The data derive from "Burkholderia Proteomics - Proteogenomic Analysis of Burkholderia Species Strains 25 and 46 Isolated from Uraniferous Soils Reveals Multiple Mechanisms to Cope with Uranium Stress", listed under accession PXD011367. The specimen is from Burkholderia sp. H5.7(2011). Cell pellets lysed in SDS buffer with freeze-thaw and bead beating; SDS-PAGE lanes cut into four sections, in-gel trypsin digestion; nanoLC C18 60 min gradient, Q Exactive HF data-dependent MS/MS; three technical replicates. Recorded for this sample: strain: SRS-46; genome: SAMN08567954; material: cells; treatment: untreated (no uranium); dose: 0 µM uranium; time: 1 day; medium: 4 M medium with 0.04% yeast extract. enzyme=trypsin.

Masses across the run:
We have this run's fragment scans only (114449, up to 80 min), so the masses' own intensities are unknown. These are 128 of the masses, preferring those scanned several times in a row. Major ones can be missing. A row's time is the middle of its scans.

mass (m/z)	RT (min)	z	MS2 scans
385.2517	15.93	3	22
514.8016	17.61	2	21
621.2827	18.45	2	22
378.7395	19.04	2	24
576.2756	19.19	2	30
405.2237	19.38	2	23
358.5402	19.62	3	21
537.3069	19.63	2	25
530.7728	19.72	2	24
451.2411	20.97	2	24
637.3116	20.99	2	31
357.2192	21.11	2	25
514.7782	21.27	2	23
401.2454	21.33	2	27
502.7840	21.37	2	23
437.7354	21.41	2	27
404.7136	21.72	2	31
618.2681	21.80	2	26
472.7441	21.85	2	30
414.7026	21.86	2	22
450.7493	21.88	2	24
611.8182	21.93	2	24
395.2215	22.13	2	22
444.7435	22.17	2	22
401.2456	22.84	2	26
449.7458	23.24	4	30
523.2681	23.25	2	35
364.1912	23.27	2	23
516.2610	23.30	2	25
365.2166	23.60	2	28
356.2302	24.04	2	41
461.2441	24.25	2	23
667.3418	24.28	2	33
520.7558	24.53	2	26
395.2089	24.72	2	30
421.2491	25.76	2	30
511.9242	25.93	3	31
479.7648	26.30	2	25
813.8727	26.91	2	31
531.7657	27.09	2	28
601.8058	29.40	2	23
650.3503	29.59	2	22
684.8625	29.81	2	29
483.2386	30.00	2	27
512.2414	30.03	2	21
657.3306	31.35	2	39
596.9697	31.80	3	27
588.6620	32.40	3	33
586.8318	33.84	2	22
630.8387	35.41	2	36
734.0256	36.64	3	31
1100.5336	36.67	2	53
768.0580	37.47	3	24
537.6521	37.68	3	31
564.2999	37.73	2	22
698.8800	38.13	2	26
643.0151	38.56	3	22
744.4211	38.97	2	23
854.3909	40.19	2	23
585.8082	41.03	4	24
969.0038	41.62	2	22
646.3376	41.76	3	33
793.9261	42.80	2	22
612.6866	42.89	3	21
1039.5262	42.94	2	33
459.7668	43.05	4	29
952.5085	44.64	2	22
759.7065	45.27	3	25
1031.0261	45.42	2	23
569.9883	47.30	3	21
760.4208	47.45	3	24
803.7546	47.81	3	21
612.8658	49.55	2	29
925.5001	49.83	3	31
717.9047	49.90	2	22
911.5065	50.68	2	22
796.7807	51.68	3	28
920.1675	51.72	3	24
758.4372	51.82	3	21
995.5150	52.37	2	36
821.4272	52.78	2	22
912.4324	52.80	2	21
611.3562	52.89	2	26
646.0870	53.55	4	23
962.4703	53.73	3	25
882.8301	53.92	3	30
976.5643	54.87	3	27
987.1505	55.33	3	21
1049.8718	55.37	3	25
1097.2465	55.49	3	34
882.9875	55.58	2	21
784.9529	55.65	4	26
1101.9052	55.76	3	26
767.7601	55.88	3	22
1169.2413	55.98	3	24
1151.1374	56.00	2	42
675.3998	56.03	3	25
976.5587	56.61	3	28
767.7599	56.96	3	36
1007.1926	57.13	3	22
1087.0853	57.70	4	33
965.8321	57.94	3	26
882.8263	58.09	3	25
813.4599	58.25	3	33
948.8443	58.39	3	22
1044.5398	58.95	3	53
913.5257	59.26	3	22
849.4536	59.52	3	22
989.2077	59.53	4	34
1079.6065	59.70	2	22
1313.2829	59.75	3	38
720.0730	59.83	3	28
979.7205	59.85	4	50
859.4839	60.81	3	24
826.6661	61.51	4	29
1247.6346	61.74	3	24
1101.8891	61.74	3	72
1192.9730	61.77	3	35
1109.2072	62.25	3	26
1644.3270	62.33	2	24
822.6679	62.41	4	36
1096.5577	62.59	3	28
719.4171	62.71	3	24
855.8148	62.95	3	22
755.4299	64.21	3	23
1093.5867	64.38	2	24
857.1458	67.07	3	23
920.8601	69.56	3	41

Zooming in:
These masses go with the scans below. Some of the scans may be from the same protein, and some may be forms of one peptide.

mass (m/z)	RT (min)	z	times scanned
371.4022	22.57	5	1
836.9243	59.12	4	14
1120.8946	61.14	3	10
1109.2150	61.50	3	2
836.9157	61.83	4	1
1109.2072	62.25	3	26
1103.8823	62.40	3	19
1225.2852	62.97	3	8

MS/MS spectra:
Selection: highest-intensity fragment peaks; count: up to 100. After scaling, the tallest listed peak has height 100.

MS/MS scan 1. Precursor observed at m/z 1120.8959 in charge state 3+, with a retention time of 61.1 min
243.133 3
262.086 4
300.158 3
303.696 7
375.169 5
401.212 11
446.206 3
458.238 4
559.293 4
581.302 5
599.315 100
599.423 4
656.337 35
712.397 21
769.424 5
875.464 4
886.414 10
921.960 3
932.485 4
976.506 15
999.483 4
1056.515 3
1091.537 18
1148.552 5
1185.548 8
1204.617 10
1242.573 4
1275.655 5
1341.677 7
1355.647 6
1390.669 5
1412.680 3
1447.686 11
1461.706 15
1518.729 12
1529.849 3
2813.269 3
Peak labels: 599.315: b6; 712.397: y6; 1091.537: y9; 976.506: y8; 1461.706: y13; 401.212: y3; 886.414: b9; 1204.617: y10; 1341.677: b13; 581.302: b6-H2O; 1275.655: y11; 375.169: int(IM[+15.9949]N); 1390.669: y12; 262.086: int(M[+15.9949]N); 875.464: y7; 1242.573: b12; 999.483: b10; 1056.515: b11; 1412.680: b14; 300.158: y5^2; 446.206: int(AIM[+15.9949]N); 243.133: int(LE)
Possible identities:
1) LALEGDTGELGE[+57.0215]VAIM[+15.9949]NLADALDTYIPTPER - low, 45%
2) LALEGDTGELGEVAIM[+15.9949]NLAD[+57.0215]ALDTYIPTPER - very low, 20%
3) something else - very low, 35%

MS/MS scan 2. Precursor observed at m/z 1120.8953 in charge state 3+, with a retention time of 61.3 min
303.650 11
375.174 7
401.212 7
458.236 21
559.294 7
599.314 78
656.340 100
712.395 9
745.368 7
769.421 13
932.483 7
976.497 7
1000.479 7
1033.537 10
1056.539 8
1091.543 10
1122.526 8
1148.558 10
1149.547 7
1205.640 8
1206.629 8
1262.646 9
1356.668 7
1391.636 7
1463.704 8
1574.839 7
Peak labels: 656.340: y5; 599.314: b6; 458.236: y3; 769.421: y6; 1148.558: y9; 1033.537: y8; 1056.539: b11; 932.483: y7; 559.294: y4; 375.174: int(IM[+15.9949]N)
Possible identities:
1) LALEGDTGELGEVAIM[+15.9949]NLADALDTYIPTPE[+57.0215]R - low, 40%
2) something else - low, 60%

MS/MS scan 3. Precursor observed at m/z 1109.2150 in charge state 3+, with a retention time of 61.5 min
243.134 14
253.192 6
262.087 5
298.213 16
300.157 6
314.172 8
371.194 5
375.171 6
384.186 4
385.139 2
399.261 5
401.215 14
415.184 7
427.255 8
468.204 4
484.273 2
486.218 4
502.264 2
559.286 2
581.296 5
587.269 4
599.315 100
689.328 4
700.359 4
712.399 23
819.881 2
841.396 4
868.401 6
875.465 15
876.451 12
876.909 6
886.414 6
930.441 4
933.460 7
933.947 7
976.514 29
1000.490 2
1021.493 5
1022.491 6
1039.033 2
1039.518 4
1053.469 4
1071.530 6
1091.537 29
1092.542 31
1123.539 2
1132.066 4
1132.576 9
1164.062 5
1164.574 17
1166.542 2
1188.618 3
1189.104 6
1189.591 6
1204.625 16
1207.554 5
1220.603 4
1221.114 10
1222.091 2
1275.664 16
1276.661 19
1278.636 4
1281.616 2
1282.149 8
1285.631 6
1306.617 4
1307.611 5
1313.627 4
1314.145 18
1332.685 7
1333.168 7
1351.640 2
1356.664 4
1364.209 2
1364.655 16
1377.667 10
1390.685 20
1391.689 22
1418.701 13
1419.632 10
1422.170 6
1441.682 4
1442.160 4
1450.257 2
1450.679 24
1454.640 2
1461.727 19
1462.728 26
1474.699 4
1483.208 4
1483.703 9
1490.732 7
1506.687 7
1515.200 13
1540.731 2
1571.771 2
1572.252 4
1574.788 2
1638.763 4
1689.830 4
Peak labels: 599.315: b6; 1092.542: y9+i; 1091.537: y9; 976.514: y8; 1462.728: y13+i; 712.399: y6; 1391.689: y12+i; 1390.685: y12; 1461.727: y13; 1276.661: y11+i; 1275.664: y11; 298.213: b3; 1204.625: y10; 875.465: y7; 401.215: y3; 243.134: int(LE); 1221.114: y22^2+i; 1377.667: b14; 1132.576: y21-CH4SO^2+i; 427.255: b4; 314.172: int(ALE); 1490.732: b15; 415.184: int(LEGD); 300.157: y5^2; 886.414: b9; 375.171: int(IM[+15.9949]N); 868.401: b9-H2O; 1207.554: b12; 262.087: int(M[+15.9949]N); 399.261: a4; 371.194: int(ALEG); 581.296: b6-H2O; 1307.611: b13+i; 1164.062: y21^2; 1313.627: y24^2; 1306.617: b13; 384.186: y3-NH3; 1132.066: y21-CH4SO^2; 1220.603: y22^2; 700.359: b7; 1441.682: y27-NH3^2; 502.264: y4; 1574.788: y14; 484.273: b5
Possible identities:
1) LALEGDTGELGEVAIM[+15.9949]NLADALDTYIPTPER, carrying a sodium ion in place of a proton (+21.982 Da) at an undetermined site - fairly high, 90%

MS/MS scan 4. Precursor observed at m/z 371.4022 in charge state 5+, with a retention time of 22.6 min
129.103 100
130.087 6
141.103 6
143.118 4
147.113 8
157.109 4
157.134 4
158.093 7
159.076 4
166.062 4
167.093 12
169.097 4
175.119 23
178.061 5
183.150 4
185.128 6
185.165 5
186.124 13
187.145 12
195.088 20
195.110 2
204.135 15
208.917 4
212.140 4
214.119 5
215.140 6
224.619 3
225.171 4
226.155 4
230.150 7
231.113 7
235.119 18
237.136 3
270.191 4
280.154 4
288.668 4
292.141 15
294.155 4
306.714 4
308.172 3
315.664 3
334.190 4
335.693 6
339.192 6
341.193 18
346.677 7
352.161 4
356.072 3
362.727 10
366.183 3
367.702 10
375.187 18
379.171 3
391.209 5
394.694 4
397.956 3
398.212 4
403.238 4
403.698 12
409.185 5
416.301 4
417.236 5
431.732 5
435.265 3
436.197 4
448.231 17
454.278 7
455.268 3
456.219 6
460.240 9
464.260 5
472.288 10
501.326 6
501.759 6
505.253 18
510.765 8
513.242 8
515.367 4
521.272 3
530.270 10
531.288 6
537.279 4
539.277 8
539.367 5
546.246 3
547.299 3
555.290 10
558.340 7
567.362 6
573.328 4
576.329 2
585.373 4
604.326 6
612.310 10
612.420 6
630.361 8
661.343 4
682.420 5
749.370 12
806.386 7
Peak labels: 129.103: y1-H2O; 341.193: y3; 375.187: y6^2; 448.231: int(PHVN); 204.135: y2; 186.124: y2-H2O; 403.698: y7^2; 749.370: y6; 530.270: y10-H2O^2; 555.290: y5; 460.240: y8^2; 147.113: y1; 510.765: y9^2; 539.277: y10^2; 230.150: b2; 806.386: y7; 456.219: y4; 130.087: y1-NH3; 339.192: b6^2; 501.759: y9-H2O^2; 417.236: b8^2; 409.185: int(H[+57.0215]VD); 464.260: b4; 212.140: b2-H2O; 394.694: y7-H2O^2; 334.190: int(PHV); 352.161: int(VDH); 537.279: y5-H2O; 547.299: int(PHVNV); 546.246: int(H[+57.0215]VDH); 366.183: y6-H2O^2
Possible identities:
1) TKPHVNVGTIGH[+57.0215]VDHGK - low, 55%
2) TKPHVNVGTIGHVD[+57.0215]HGK - very low, 15%
3) TKPHVNVGTIGHVDH[+57.0215]GK - very low, 5%
4) something else - very low, 25%

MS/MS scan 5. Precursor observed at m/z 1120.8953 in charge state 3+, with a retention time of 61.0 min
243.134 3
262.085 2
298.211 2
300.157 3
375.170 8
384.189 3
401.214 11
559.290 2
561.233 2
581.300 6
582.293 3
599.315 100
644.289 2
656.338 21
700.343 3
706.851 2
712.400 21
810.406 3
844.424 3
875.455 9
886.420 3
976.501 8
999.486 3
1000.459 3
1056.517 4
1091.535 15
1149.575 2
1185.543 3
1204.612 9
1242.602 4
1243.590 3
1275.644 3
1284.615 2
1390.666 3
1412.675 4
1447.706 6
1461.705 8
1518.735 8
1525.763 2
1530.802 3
Peak labels: 599.315: b6; 712.400: y6; 1091.535: y9; 401.214: y3; 1204.612: y10; 875.455: y7; 976.501: y8; 1461.705: y13; 581.300: b6-H2O; 1242.602: b12; 1412.675: b14; 1056.517: b11; 886.420: b9; 1390.666: y12; 243.134: int(LE); 1275.644: y11; 999.486: b10; 384.189: y3-NH3; 582.293: y5-NH3; 300.157: y5^2; 700.343: b7; 1525.763: b15; 298.211: b3; 262.085: int(M[+15.9949]N)
Possible identities:
1) LALEGDTGELGE[+57.0215]VAIM[+15.9949]NLADALDTYIPTPER - very low, 25%
2) LALEGDTGELGEVAIM[+15.9949]NLAD[+57.0215]ALDTYIPTPER - very low, 20%
3) something else - low, 55%

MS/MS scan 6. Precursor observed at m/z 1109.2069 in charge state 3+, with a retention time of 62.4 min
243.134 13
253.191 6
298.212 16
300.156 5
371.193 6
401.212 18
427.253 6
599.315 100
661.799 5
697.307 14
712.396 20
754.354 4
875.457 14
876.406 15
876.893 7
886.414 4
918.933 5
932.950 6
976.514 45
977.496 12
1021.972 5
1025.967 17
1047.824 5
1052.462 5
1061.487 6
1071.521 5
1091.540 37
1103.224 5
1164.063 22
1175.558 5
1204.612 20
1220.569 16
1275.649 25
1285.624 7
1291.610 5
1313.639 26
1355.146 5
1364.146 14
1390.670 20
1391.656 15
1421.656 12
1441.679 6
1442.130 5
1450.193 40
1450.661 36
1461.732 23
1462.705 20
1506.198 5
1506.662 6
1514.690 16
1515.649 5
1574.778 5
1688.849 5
Same precursor as scan 3. A modification may sit on another residue here, which would move the fragments between the two sites. The peaks in common include that scan's y9, y10, y11, y12, y13, y14, y21^2 and y24^2.
Peak labels: 599.315: b6; 976.514: y8; 1450.193: y27^2; 1091.540: y9; 1313.639: y24^2; 1275.649: y11; 1461.732: y13; 1164.063: y21^2; 1204.612: y10; 1390.670: y12; 712.396: y6; 401.212: y3; 1514.690: y28^2; 1220.569: y22^2; 298.212: b3; 1364.146: y25^2; 875.457: y7; 243.134: int(LE); 1421.656: y26^2; 371.193: int(ALEG); 1441.679: y27-NH3^2; 427.253: b4; 1574.778: y14; 1688.849: y15; 1355.146: y25-H2O^2; 1506.198: y28-NH3^2; 300.156: y5^2; 1047.824: y29^3; 886.414: b9
Possible identities:
1) LALEGDTGELGEVAIMNLADALDTYIPTPER plus a calcium ion in place of two protons (+37.947 Da), site not determined - fairly high, 90%

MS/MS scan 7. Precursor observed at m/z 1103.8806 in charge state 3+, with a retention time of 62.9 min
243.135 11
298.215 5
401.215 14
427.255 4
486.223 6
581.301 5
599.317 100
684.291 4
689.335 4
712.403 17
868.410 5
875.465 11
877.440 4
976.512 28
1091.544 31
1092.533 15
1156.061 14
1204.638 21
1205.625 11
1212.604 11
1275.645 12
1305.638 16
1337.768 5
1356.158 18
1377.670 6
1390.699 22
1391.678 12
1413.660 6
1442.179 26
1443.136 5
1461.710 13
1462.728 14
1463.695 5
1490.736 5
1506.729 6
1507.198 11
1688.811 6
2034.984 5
Against scan 3, the neutral mass is about 16.00 Da lighter. Recurring here: that scan's y6, y7, y8, y9, y10, y11, y12 and y13. Shifted by that mass, divided by the ion's charge: scan 3's y21^2 to 1156.061, y22^2 to 1212.604, y24^2 to 1305.638.
Peak labels: 599.317: y5; 1091.544: y9; 976.512: y8; 1442.179: y27^2; 1390.699: y12; 1204.638: y10; 1356.158: y25^2; 712.403: y6; 1305.638: y24^2; 401.215: y3; 1156.061: y21^2; 1461.710: y13; 1275.645: y11; 875.465: y7; 1212.604: y22^2; 243.135: int(LE); 1413.660: y26^2; 1506.729: y28^2; 1377.670: b14; 581.301: b6-H2O; 1490.736: b15; 298.215: b3; 868.410: b9-H2O; 2034.984: b20; 427.255: b4
Possible identities:
1) LALEGDTGELGEVAIMNLADALDTYIPTPER, carrying a sodium ion in place of a proton (+21.982 Da) at an undetermined site - fairly high, 90%

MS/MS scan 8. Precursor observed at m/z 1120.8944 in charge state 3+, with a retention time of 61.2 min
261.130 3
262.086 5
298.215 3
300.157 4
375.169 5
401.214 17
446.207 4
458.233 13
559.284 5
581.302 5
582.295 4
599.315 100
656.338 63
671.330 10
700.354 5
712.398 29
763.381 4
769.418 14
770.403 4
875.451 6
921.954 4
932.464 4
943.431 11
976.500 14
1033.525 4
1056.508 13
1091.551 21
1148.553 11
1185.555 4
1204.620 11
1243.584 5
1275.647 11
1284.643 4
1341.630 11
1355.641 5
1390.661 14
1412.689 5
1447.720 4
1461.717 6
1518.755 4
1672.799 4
Peak labels: 599.315: b6; 712.398: y6; 1091.551: y9; 401.214: y3; 976.500: y8; 1390.661: y12; 1056.508: b10; 1341.630: b13; 1275.647: y11; 1204.620: y10; 943.431: b9; 875.451: y7; 1461.717: y13; 375.169: int(IM[+15.9949]N); 262.086: int(M[+15.9949]N); 700.354: b7; 1412.689: b14; 581.302: b6-H2O; 446.207: int(AIM[+15.9949]N); 582.295: y5-NH3; 300.157: y5^2; 1672.799: b16; 298.215: b3
Possible identities:
1) LALEGDTGE[+57.0215]LGEVAIM[+15.9949]NLADALDTYIPTPER - low, 40%
2) LALEGD[+57.0215]TGELGEVAIM[+15.9949]NLADALDTYIPTPER - very low, 10%
3) LALE[+57.0215]GDTGELGEVAIM[+15.9949]NLADALDTYIPTPER - very low, 10%
4) [+57.0215]-LALEGDTGELGEVAIM[+15.9949]NLADALDTYIPTPER - very low, 5%
5) something else - very low, 35%

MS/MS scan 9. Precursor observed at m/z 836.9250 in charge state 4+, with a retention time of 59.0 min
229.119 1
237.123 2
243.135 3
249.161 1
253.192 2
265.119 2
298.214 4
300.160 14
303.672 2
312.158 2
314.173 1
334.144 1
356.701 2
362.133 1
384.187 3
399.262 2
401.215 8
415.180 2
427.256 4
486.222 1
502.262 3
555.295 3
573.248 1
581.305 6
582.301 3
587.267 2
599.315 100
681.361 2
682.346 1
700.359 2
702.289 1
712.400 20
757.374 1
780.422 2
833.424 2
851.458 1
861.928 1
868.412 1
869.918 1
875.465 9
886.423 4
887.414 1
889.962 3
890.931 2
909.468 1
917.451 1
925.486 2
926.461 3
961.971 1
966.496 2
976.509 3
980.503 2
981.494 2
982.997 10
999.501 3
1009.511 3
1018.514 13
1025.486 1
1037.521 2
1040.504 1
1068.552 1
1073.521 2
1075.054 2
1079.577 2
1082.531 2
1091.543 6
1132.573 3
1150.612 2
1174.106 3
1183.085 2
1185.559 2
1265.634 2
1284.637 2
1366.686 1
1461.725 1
Peak labels: no ion series assigned
Possible identities: unassigned

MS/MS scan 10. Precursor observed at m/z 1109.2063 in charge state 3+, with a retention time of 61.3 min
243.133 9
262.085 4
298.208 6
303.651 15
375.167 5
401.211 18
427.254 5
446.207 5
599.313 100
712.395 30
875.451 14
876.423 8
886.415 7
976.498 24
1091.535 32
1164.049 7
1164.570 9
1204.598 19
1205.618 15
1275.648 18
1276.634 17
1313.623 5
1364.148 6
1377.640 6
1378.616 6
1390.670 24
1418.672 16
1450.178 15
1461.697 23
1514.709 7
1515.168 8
The same precursor as scan 3 and at about the same time. The peaks in common include scan 3's y8, y9, y10, y11, y12, y13, y21^2 and y24^2.
Peak labels: 599.313: y5; 1091.535: y9; 712.395: y6; 1390.670: y12; 976.498: y8; 1461.697: y13; 1204.598: y10; 1275.648: y11; 401.211: y3; 1450.178: y27^2; 875.451: y7; 243.133: int(LE); 1514.709: y28^2; 886.415: b9; 1164.049: y21^2; 298.208: b3; 1364.148: y25^2; 1377.640: b14; 1313.623: y24^2; 427.254: b4; 375.167: int(IM[+15.9949]N); 262.085: int(M[+15.9949]N)
Possible identities:
1) LALEGDTGELGEVAIM[+15.9949]NLADALDTYIPTPER with a sodium ion in place of a proton (+21.982 Da); the site is not settled - fairly high, 90%

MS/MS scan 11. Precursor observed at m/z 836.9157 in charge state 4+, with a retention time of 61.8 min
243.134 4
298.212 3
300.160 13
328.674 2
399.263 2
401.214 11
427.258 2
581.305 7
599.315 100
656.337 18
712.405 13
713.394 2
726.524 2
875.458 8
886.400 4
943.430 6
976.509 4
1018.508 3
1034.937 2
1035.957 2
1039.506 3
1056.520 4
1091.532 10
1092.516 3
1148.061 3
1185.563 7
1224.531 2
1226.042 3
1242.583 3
Peak labels: no ion series assigned
Possible identities: no peptide assigned

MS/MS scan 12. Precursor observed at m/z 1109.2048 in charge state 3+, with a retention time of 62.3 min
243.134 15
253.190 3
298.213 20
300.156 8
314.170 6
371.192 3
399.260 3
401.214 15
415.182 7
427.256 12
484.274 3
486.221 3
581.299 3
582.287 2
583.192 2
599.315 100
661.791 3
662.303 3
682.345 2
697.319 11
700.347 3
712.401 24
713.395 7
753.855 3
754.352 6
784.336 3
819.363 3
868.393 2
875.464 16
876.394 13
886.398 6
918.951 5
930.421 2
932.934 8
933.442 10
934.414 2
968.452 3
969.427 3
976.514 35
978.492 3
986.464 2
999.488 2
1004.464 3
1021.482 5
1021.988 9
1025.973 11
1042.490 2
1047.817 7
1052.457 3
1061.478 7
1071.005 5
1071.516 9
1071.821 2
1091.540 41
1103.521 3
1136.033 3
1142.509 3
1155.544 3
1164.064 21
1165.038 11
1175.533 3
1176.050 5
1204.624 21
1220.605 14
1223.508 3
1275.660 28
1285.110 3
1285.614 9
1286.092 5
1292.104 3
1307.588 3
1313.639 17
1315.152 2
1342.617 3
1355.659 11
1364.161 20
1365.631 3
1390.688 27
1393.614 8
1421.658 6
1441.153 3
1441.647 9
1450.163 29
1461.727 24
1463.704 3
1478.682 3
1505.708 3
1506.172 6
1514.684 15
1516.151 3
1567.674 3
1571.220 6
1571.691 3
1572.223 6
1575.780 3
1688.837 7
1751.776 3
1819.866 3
The same precursor as scan 6 and at about the same time. A modification may sit on another residue here, which would move the fragments between the two sites. Recurring here: scan 6's y13, y15, y21^2, y24^2, y25^2, y26^2, y27^2 and y28^2.
Peak labels: 599.315: b6; 1091.540: y9; 976.514: y8; 1450.163: y27^2; 1275.660: y11; 1390.688: y12; 712.401: y6; 1461.727: y13; 1204.624: y10; 1164.064: y21^2; 1364.161: y25^2; 298.213: b3; 1313.639: y24^2; 875.464: y7; 1514.684: y28^2; 243.134: int(LE); 401.214: y3; 1220.605: y22^2; 427.256: b4; 1355.659: y25-NH3^2; 1441.647: y27-NH3^2; 1393.614: b14; 300.156: y5^2; 415.182: int(LEGD); 1688.837: y15; 886.398: b9; 1421.658: y26^2; 1506.172: y28-NH3^2; 314.170: int(ALE); 1571.220: y29^2; 581.299: b6-H2O; 1365.631: a14; 1103.521: precursor-NH3^3; 1819.866: y16; 700.347: b7; 1441.153: y27-H2O^2; 399.260: a4; 1285.110: y23^2; 371.192: int(ALEG); 1223.508: b12; 1155.544: y21-NH3^2; 484.274: b5; 1751.776: b17; 1505.708: y28-H2O^2; 868.393: b9-H2O; 999.488: b10; 682.345: b7-H2O; 582.287: y5-NH3
Possible identities:
1) LALEGDTGELGEVAIMNLADALDTYIPTPER with a potassium ion in place of a proton (+37.956 Da) (unlocalised) - fairly high, 90%

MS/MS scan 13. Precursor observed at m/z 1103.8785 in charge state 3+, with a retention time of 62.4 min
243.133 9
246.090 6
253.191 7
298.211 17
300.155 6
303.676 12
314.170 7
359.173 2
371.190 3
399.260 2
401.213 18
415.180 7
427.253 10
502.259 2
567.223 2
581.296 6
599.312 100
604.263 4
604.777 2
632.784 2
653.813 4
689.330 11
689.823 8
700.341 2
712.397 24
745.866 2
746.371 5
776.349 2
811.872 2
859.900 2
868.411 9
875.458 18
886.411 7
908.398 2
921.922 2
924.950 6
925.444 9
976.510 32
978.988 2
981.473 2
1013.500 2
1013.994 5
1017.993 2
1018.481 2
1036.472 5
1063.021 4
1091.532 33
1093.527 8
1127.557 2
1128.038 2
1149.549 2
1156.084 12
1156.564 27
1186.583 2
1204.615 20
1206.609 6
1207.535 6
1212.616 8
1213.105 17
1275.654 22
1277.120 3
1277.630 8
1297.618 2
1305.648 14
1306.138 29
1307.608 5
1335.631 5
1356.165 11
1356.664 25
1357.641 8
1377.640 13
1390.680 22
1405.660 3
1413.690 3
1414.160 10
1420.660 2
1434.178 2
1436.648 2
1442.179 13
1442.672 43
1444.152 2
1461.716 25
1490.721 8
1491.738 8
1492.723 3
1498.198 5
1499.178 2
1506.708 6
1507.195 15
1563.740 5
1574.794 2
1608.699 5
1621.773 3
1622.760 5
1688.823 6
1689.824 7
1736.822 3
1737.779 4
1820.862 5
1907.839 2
The same precursor as scan 7. The peaks in common include that scan's y13, y21^2, y22^2, y24^2, y25^2, y26^2, y27^2 and y28^2.
Peak labels: 599.312: b6; 1442.672: y27^2+i; 1091.532: y9; 976.510: y8; 1306.138: y24^2+i; 1356.664: y25^2+i; 1461.716: y13; 712.397: y6; 1390.680: y12; 1275.654: y11; 1204.615: y10; 875.458: y7; 401.213: y3; 298.211: b3; 1305.648: y24^2; 1442.179: y27^2; 1377.640: b14; 1156.084: y21^2; 1356.165: y25^2; 427.253: b4; 243.133: int(LE); 868.411: b9-H2O; 1212.616: y22^2; 1490.721: b15; 1277.630: y23^2+i; 1689.824: y15+i; 314.170: int(ALE); 415.180: int(LEGD); 886.411: b9; 300.155: int(LEG); 1688.823: y15; 1207.535: b12; 1506.708: y28^2; 581.296: b6-H2O; 246.090: int(MN); 1498.198: y28-NH3^2; 1413.690: y26^2; 1621.773: b16; 1277.120: y23^2; 371.190: int(ALEG); 502.259: y4; 359.173: int(IMN); 1127.557: y20^2; 1574.794: y14; 399.260: a4; 981.473: b10-H2O; 700.341: b7
Possible identities:
1) LALEGDTGELGEVAIMNLADALDTYIPTPER + a sodium ion in place of a proton (+21.982 Da) (site open) - fairly high, 90%

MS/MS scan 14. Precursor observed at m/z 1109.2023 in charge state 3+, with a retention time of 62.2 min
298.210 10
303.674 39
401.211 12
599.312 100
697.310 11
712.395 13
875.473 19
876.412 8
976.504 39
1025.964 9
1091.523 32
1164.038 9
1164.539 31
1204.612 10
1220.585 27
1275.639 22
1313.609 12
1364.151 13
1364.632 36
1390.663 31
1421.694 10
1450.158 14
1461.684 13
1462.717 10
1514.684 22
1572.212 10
Peak labels: 599.312: y5; 976.504: y8; 1091.523: y9; 1390.663: y12; 1220.585: y22^2; 1514.684: y28^2; 1275.639: y11; 1450.158: y27^2; 712.395: y6; 1364.151: y25^2; 401.211: y3; 1313.609: y24^2; 1204.612: y10; 298.210: b3; 1164.038: y21^2
Possible identities:
1) LALEGDTGELGEVAIMNLADALDTYIPTPER with a calcium ion in place of two protons (+37.947 Da) (unlocalised) - low, 40%
2) something else - low, 60%

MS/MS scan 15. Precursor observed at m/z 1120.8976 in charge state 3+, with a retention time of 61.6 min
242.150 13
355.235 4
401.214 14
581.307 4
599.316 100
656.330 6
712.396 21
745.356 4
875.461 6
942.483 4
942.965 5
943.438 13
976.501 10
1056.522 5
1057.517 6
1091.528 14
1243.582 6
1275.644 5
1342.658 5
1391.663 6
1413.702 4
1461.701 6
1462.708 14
Peak labels: 599.316: y5; 712.396: y6; 1091.528: y9; 401.214: y3; 242.150: b2; 943.438: b9; 976.501: y8; 875.461: y7; 1057.517: b10+i; 656.330: b6; 1461.701: y13; 1056.522: b10; 1275.644: y11; 581.307: y5-H2O; 355.235: b3
Possible identities:
1) [+57.0215]-LALEGDTGELGEVAIM[+15.9949]NLADALDTYIPTPER - low, 40%
2) something else - low, 60%

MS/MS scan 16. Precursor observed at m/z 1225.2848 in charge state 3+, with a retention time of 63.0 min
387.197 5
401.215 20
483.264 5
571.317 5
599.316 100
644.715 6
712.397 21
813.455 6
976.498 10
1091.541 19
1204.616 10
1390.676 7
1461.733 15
Peak labels: 599.316: y5; 712.397: y6; 401.215: y3; 1091.541: y9; 1461.733: y13; 1204.616: y10; 976.498: y8; 1390.676: y12; 813.455: b8; 483.264: b5-NH3; 571.317: b6; 387.197: b4
Possible identities:
1) GSAK[+43.0058]LALEGDTGELGEVAIMNLADALDTYIPTPER - very low, 25%
2) [+43.0058]-GSAKLALEGDTGELGEVAIMNLADALDTYIPTPER - very low, 15%
3) something else - low, 60%

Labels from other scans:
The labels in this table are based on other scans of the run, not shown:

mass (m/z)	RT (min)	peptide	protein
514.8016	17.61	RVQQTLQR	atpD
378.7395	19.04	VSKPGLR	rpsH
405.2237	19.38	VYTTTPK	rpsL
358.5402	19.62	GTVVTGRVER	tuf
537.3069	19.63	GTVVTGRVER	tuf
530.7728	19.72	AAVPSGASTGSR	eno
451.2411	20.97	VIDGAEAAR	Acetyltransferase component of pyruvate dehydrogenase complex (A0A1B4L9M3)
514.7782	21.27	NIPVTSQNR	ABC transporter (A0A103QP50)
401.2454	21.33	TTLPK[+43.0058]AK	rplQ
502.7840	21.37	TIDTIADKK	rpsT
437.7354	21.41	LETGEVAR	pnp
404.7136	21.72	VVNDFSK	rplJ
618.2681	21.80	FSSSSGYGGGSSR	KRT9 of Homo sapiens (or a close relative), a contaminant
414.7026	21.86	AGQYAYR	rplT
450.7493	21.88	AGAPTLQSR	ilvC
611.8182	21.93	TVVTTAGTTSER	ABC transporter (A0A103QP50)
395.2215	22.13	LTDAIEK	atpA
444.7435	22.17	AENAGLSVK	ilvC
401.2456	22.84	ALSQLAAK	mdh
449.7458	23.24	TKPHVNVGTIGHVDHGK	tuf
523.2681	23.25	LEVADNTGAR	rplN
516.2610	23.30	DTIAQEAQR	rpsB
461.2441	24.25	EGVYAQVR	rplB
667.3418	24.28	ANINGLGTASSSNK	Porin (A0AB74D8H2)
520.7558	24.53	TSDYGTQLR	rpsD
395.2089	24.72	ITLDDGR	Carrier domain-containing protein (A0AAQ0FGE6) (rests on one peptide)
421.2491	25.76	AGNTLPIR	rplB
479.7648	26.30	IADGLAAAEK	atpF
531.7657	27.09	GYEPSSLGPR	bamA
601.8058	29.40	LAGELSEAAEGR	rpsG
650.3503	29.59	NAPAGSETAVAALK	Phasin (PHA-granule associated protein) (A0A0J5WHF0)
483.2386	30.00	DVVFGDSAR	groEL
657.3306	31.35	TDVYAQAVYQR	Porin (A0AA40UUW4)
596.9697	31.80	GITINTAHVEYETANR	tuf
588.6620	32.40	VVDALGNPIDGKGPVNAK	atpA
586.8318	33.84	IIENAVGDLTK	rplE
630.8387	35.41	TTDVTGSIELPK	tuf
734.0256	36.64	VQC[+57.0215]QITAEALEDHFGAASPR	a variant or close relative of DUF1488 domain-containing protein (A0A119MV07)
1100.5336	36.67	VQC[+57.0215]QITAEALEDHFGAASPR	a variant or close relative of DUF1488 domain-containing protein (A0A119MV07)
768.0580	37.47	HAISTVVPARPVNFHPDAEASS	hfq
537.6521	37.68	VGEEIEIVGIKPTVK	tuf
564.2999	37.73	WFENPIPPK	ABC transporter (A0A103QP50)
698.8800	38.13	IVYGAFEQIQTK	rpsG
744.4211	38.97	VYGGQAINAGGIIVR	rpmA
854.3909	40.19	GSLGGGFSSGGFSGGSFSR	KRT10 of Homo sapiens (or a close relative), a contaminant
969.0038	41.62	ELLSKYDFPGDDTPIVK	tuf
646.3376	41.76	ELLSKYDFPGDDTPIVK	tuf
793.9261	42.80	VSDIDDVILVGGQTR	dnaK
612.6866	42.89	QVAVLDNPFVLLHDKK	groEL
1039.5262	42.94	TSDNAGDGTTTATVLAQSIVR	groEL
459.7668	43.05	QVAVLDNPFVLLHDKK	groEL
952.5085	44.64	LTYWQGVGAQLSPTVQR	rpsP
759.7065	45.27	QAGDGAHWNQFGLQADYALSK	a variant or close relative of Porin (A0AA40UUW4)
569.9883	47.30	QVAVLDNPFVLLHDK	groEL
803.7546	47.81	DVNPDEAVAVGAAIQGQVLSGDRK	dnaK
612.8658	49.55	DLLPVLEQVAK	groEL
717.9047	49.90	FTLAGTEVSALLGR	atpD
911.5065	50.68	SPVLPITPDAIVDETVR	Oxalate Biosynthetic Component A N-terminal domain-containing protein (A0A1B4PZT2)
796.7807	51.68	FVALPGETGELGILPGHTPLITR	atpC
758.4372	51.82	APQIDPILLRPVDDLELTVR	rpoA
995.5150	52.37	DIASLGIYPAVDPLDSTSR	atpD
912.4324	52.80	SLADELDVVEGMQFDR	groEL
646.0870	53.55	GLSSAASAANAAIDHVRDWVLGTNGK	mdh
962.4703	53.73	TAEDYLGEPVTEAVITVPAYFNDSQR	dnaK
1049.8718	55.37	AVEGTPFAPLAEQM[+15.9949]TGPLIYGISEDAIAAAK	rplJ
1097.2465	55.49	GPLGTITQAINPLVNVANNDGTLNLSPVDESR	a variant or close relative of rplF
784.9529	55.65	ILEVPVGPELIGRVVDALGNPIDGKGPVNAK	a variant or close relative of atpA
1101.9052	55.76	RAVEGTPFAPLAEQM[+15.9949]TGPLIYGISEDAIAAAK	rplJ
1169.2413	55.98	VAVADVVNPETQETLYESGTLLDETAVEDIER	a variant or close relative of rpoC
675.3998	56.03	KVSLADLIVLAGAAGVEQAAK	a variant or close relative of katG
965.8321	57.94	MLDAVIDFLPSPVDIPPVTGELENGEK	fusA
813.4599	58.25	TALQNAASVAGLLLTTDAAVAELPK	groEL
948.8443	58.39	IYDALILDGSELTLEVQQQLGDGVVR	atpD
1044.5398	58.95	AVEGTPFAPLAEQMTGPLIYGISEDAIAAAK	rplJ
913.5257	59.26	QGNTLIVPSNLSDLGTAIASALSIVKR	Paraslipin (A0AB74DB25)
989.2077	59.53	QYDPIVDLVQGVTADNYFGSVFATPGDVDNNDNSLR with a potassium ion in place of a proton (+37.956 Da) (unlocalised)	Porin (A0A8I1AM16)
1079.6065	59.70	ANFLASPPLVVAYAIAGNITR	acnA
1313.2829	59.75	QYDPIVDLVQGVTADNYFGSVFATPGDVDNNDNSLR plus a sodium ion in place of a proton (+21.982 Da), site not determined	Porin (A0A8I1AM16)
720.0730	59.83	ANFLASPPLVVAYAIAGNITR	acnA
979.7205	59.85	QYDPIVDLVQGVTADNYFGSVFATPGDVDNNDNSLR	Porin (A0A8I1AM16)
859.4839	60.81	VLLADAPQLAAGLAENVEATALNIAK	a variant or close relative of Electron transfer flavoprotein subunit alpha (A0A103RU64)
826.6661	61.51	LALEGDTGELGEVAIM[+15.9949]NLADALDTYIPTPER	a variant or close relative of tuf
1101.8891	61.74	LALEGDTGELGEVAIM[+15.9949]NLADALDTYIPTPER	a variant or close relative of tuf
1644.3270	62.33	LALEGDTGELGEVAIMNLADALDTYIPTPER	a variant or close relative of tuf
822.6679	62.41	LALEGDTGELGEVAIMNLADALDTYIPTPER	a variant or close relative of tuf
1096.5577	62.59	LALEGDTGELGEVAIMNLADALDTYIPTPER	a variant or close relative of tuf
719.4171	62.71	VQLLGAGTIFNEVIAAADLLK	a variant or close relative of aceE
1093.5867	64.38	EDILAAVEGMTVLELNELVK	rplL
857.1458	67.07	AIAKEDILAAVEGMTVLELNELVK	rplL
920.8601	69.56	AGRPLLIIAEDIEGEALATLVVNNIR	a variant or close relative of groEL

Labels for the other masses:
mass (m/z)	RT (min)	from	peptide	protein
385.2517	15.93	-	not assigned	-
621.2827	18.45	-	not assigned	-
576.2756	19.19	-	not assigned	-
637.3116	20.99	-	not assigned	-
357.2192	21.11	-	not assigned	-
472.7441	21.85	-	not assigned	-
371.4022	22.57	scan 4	TKPHVNVGTIGH[+57.0215]VDHGK (uncertain)	tuf, if the peptide is right
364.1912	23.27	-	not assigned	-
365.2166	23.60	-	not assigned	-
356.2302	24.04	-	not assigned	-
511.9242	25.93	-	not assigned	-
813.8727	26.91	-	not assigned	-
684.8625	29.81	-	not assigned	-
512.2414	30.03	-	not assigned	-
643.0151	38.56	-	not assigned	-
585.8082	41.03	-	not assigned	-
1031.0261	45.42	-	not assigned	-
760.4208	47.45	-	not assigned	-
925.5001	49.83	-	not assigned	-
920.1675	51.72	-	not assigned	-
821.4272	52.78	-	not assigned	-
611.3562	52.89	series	probably a PEG-type polymer or detergent, in a series with steps of C2H4O	-
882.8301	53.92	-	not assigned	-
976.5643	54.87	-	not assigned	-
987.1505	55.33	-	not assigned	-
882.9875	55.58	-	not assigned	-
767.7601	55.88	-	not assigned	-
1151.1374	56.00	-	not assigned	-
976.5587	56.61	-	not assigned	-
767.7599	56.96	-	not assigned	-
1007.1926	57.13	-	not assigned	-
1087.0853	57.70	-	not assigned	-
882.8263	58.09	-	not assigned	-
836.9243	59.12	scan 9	not assigned	-
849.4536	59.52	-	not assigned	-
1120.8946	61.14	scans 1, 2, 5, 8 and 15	LALEGDTGELGE[+57.0215]VAIM[+15.9949]NLADALDTYIPTPER (only a guess)	a variant or close relative of tuf, if the peptide is right
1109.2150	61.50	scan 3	LALEGDTGELGEVAIM[+15.9949]NLADALDTYIPTPER, carrying a sodium ion in place of a proton (+21.982 Da) at an undetermined site	a variant or close relative of tuf
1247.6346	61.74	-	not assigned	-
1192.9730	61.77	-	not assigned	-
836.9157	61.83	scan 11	not assigned	-
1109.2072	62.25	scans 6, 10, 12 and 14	LALEGDTGELGEVAIMNLADALDTYIPTPER and a potassium ion in place of a proton (+37.956 Da), position not fixed by the fragments	a variant or close relative of tuf
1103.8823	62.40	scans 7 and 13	LALEGDTGELGEVAIMNLADALDTYIPTPER + a sodium ion in place of a proton (+21.982 Da) (site open)	a variant or close relative of tuf
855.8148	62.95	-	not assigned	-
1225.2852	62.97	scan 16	GSAK[+43.0058]LALEGDTGELGEVAIMNLADALDTYIPTPER (only a guess)	a variant or close relative of tuf, if the peptide is right
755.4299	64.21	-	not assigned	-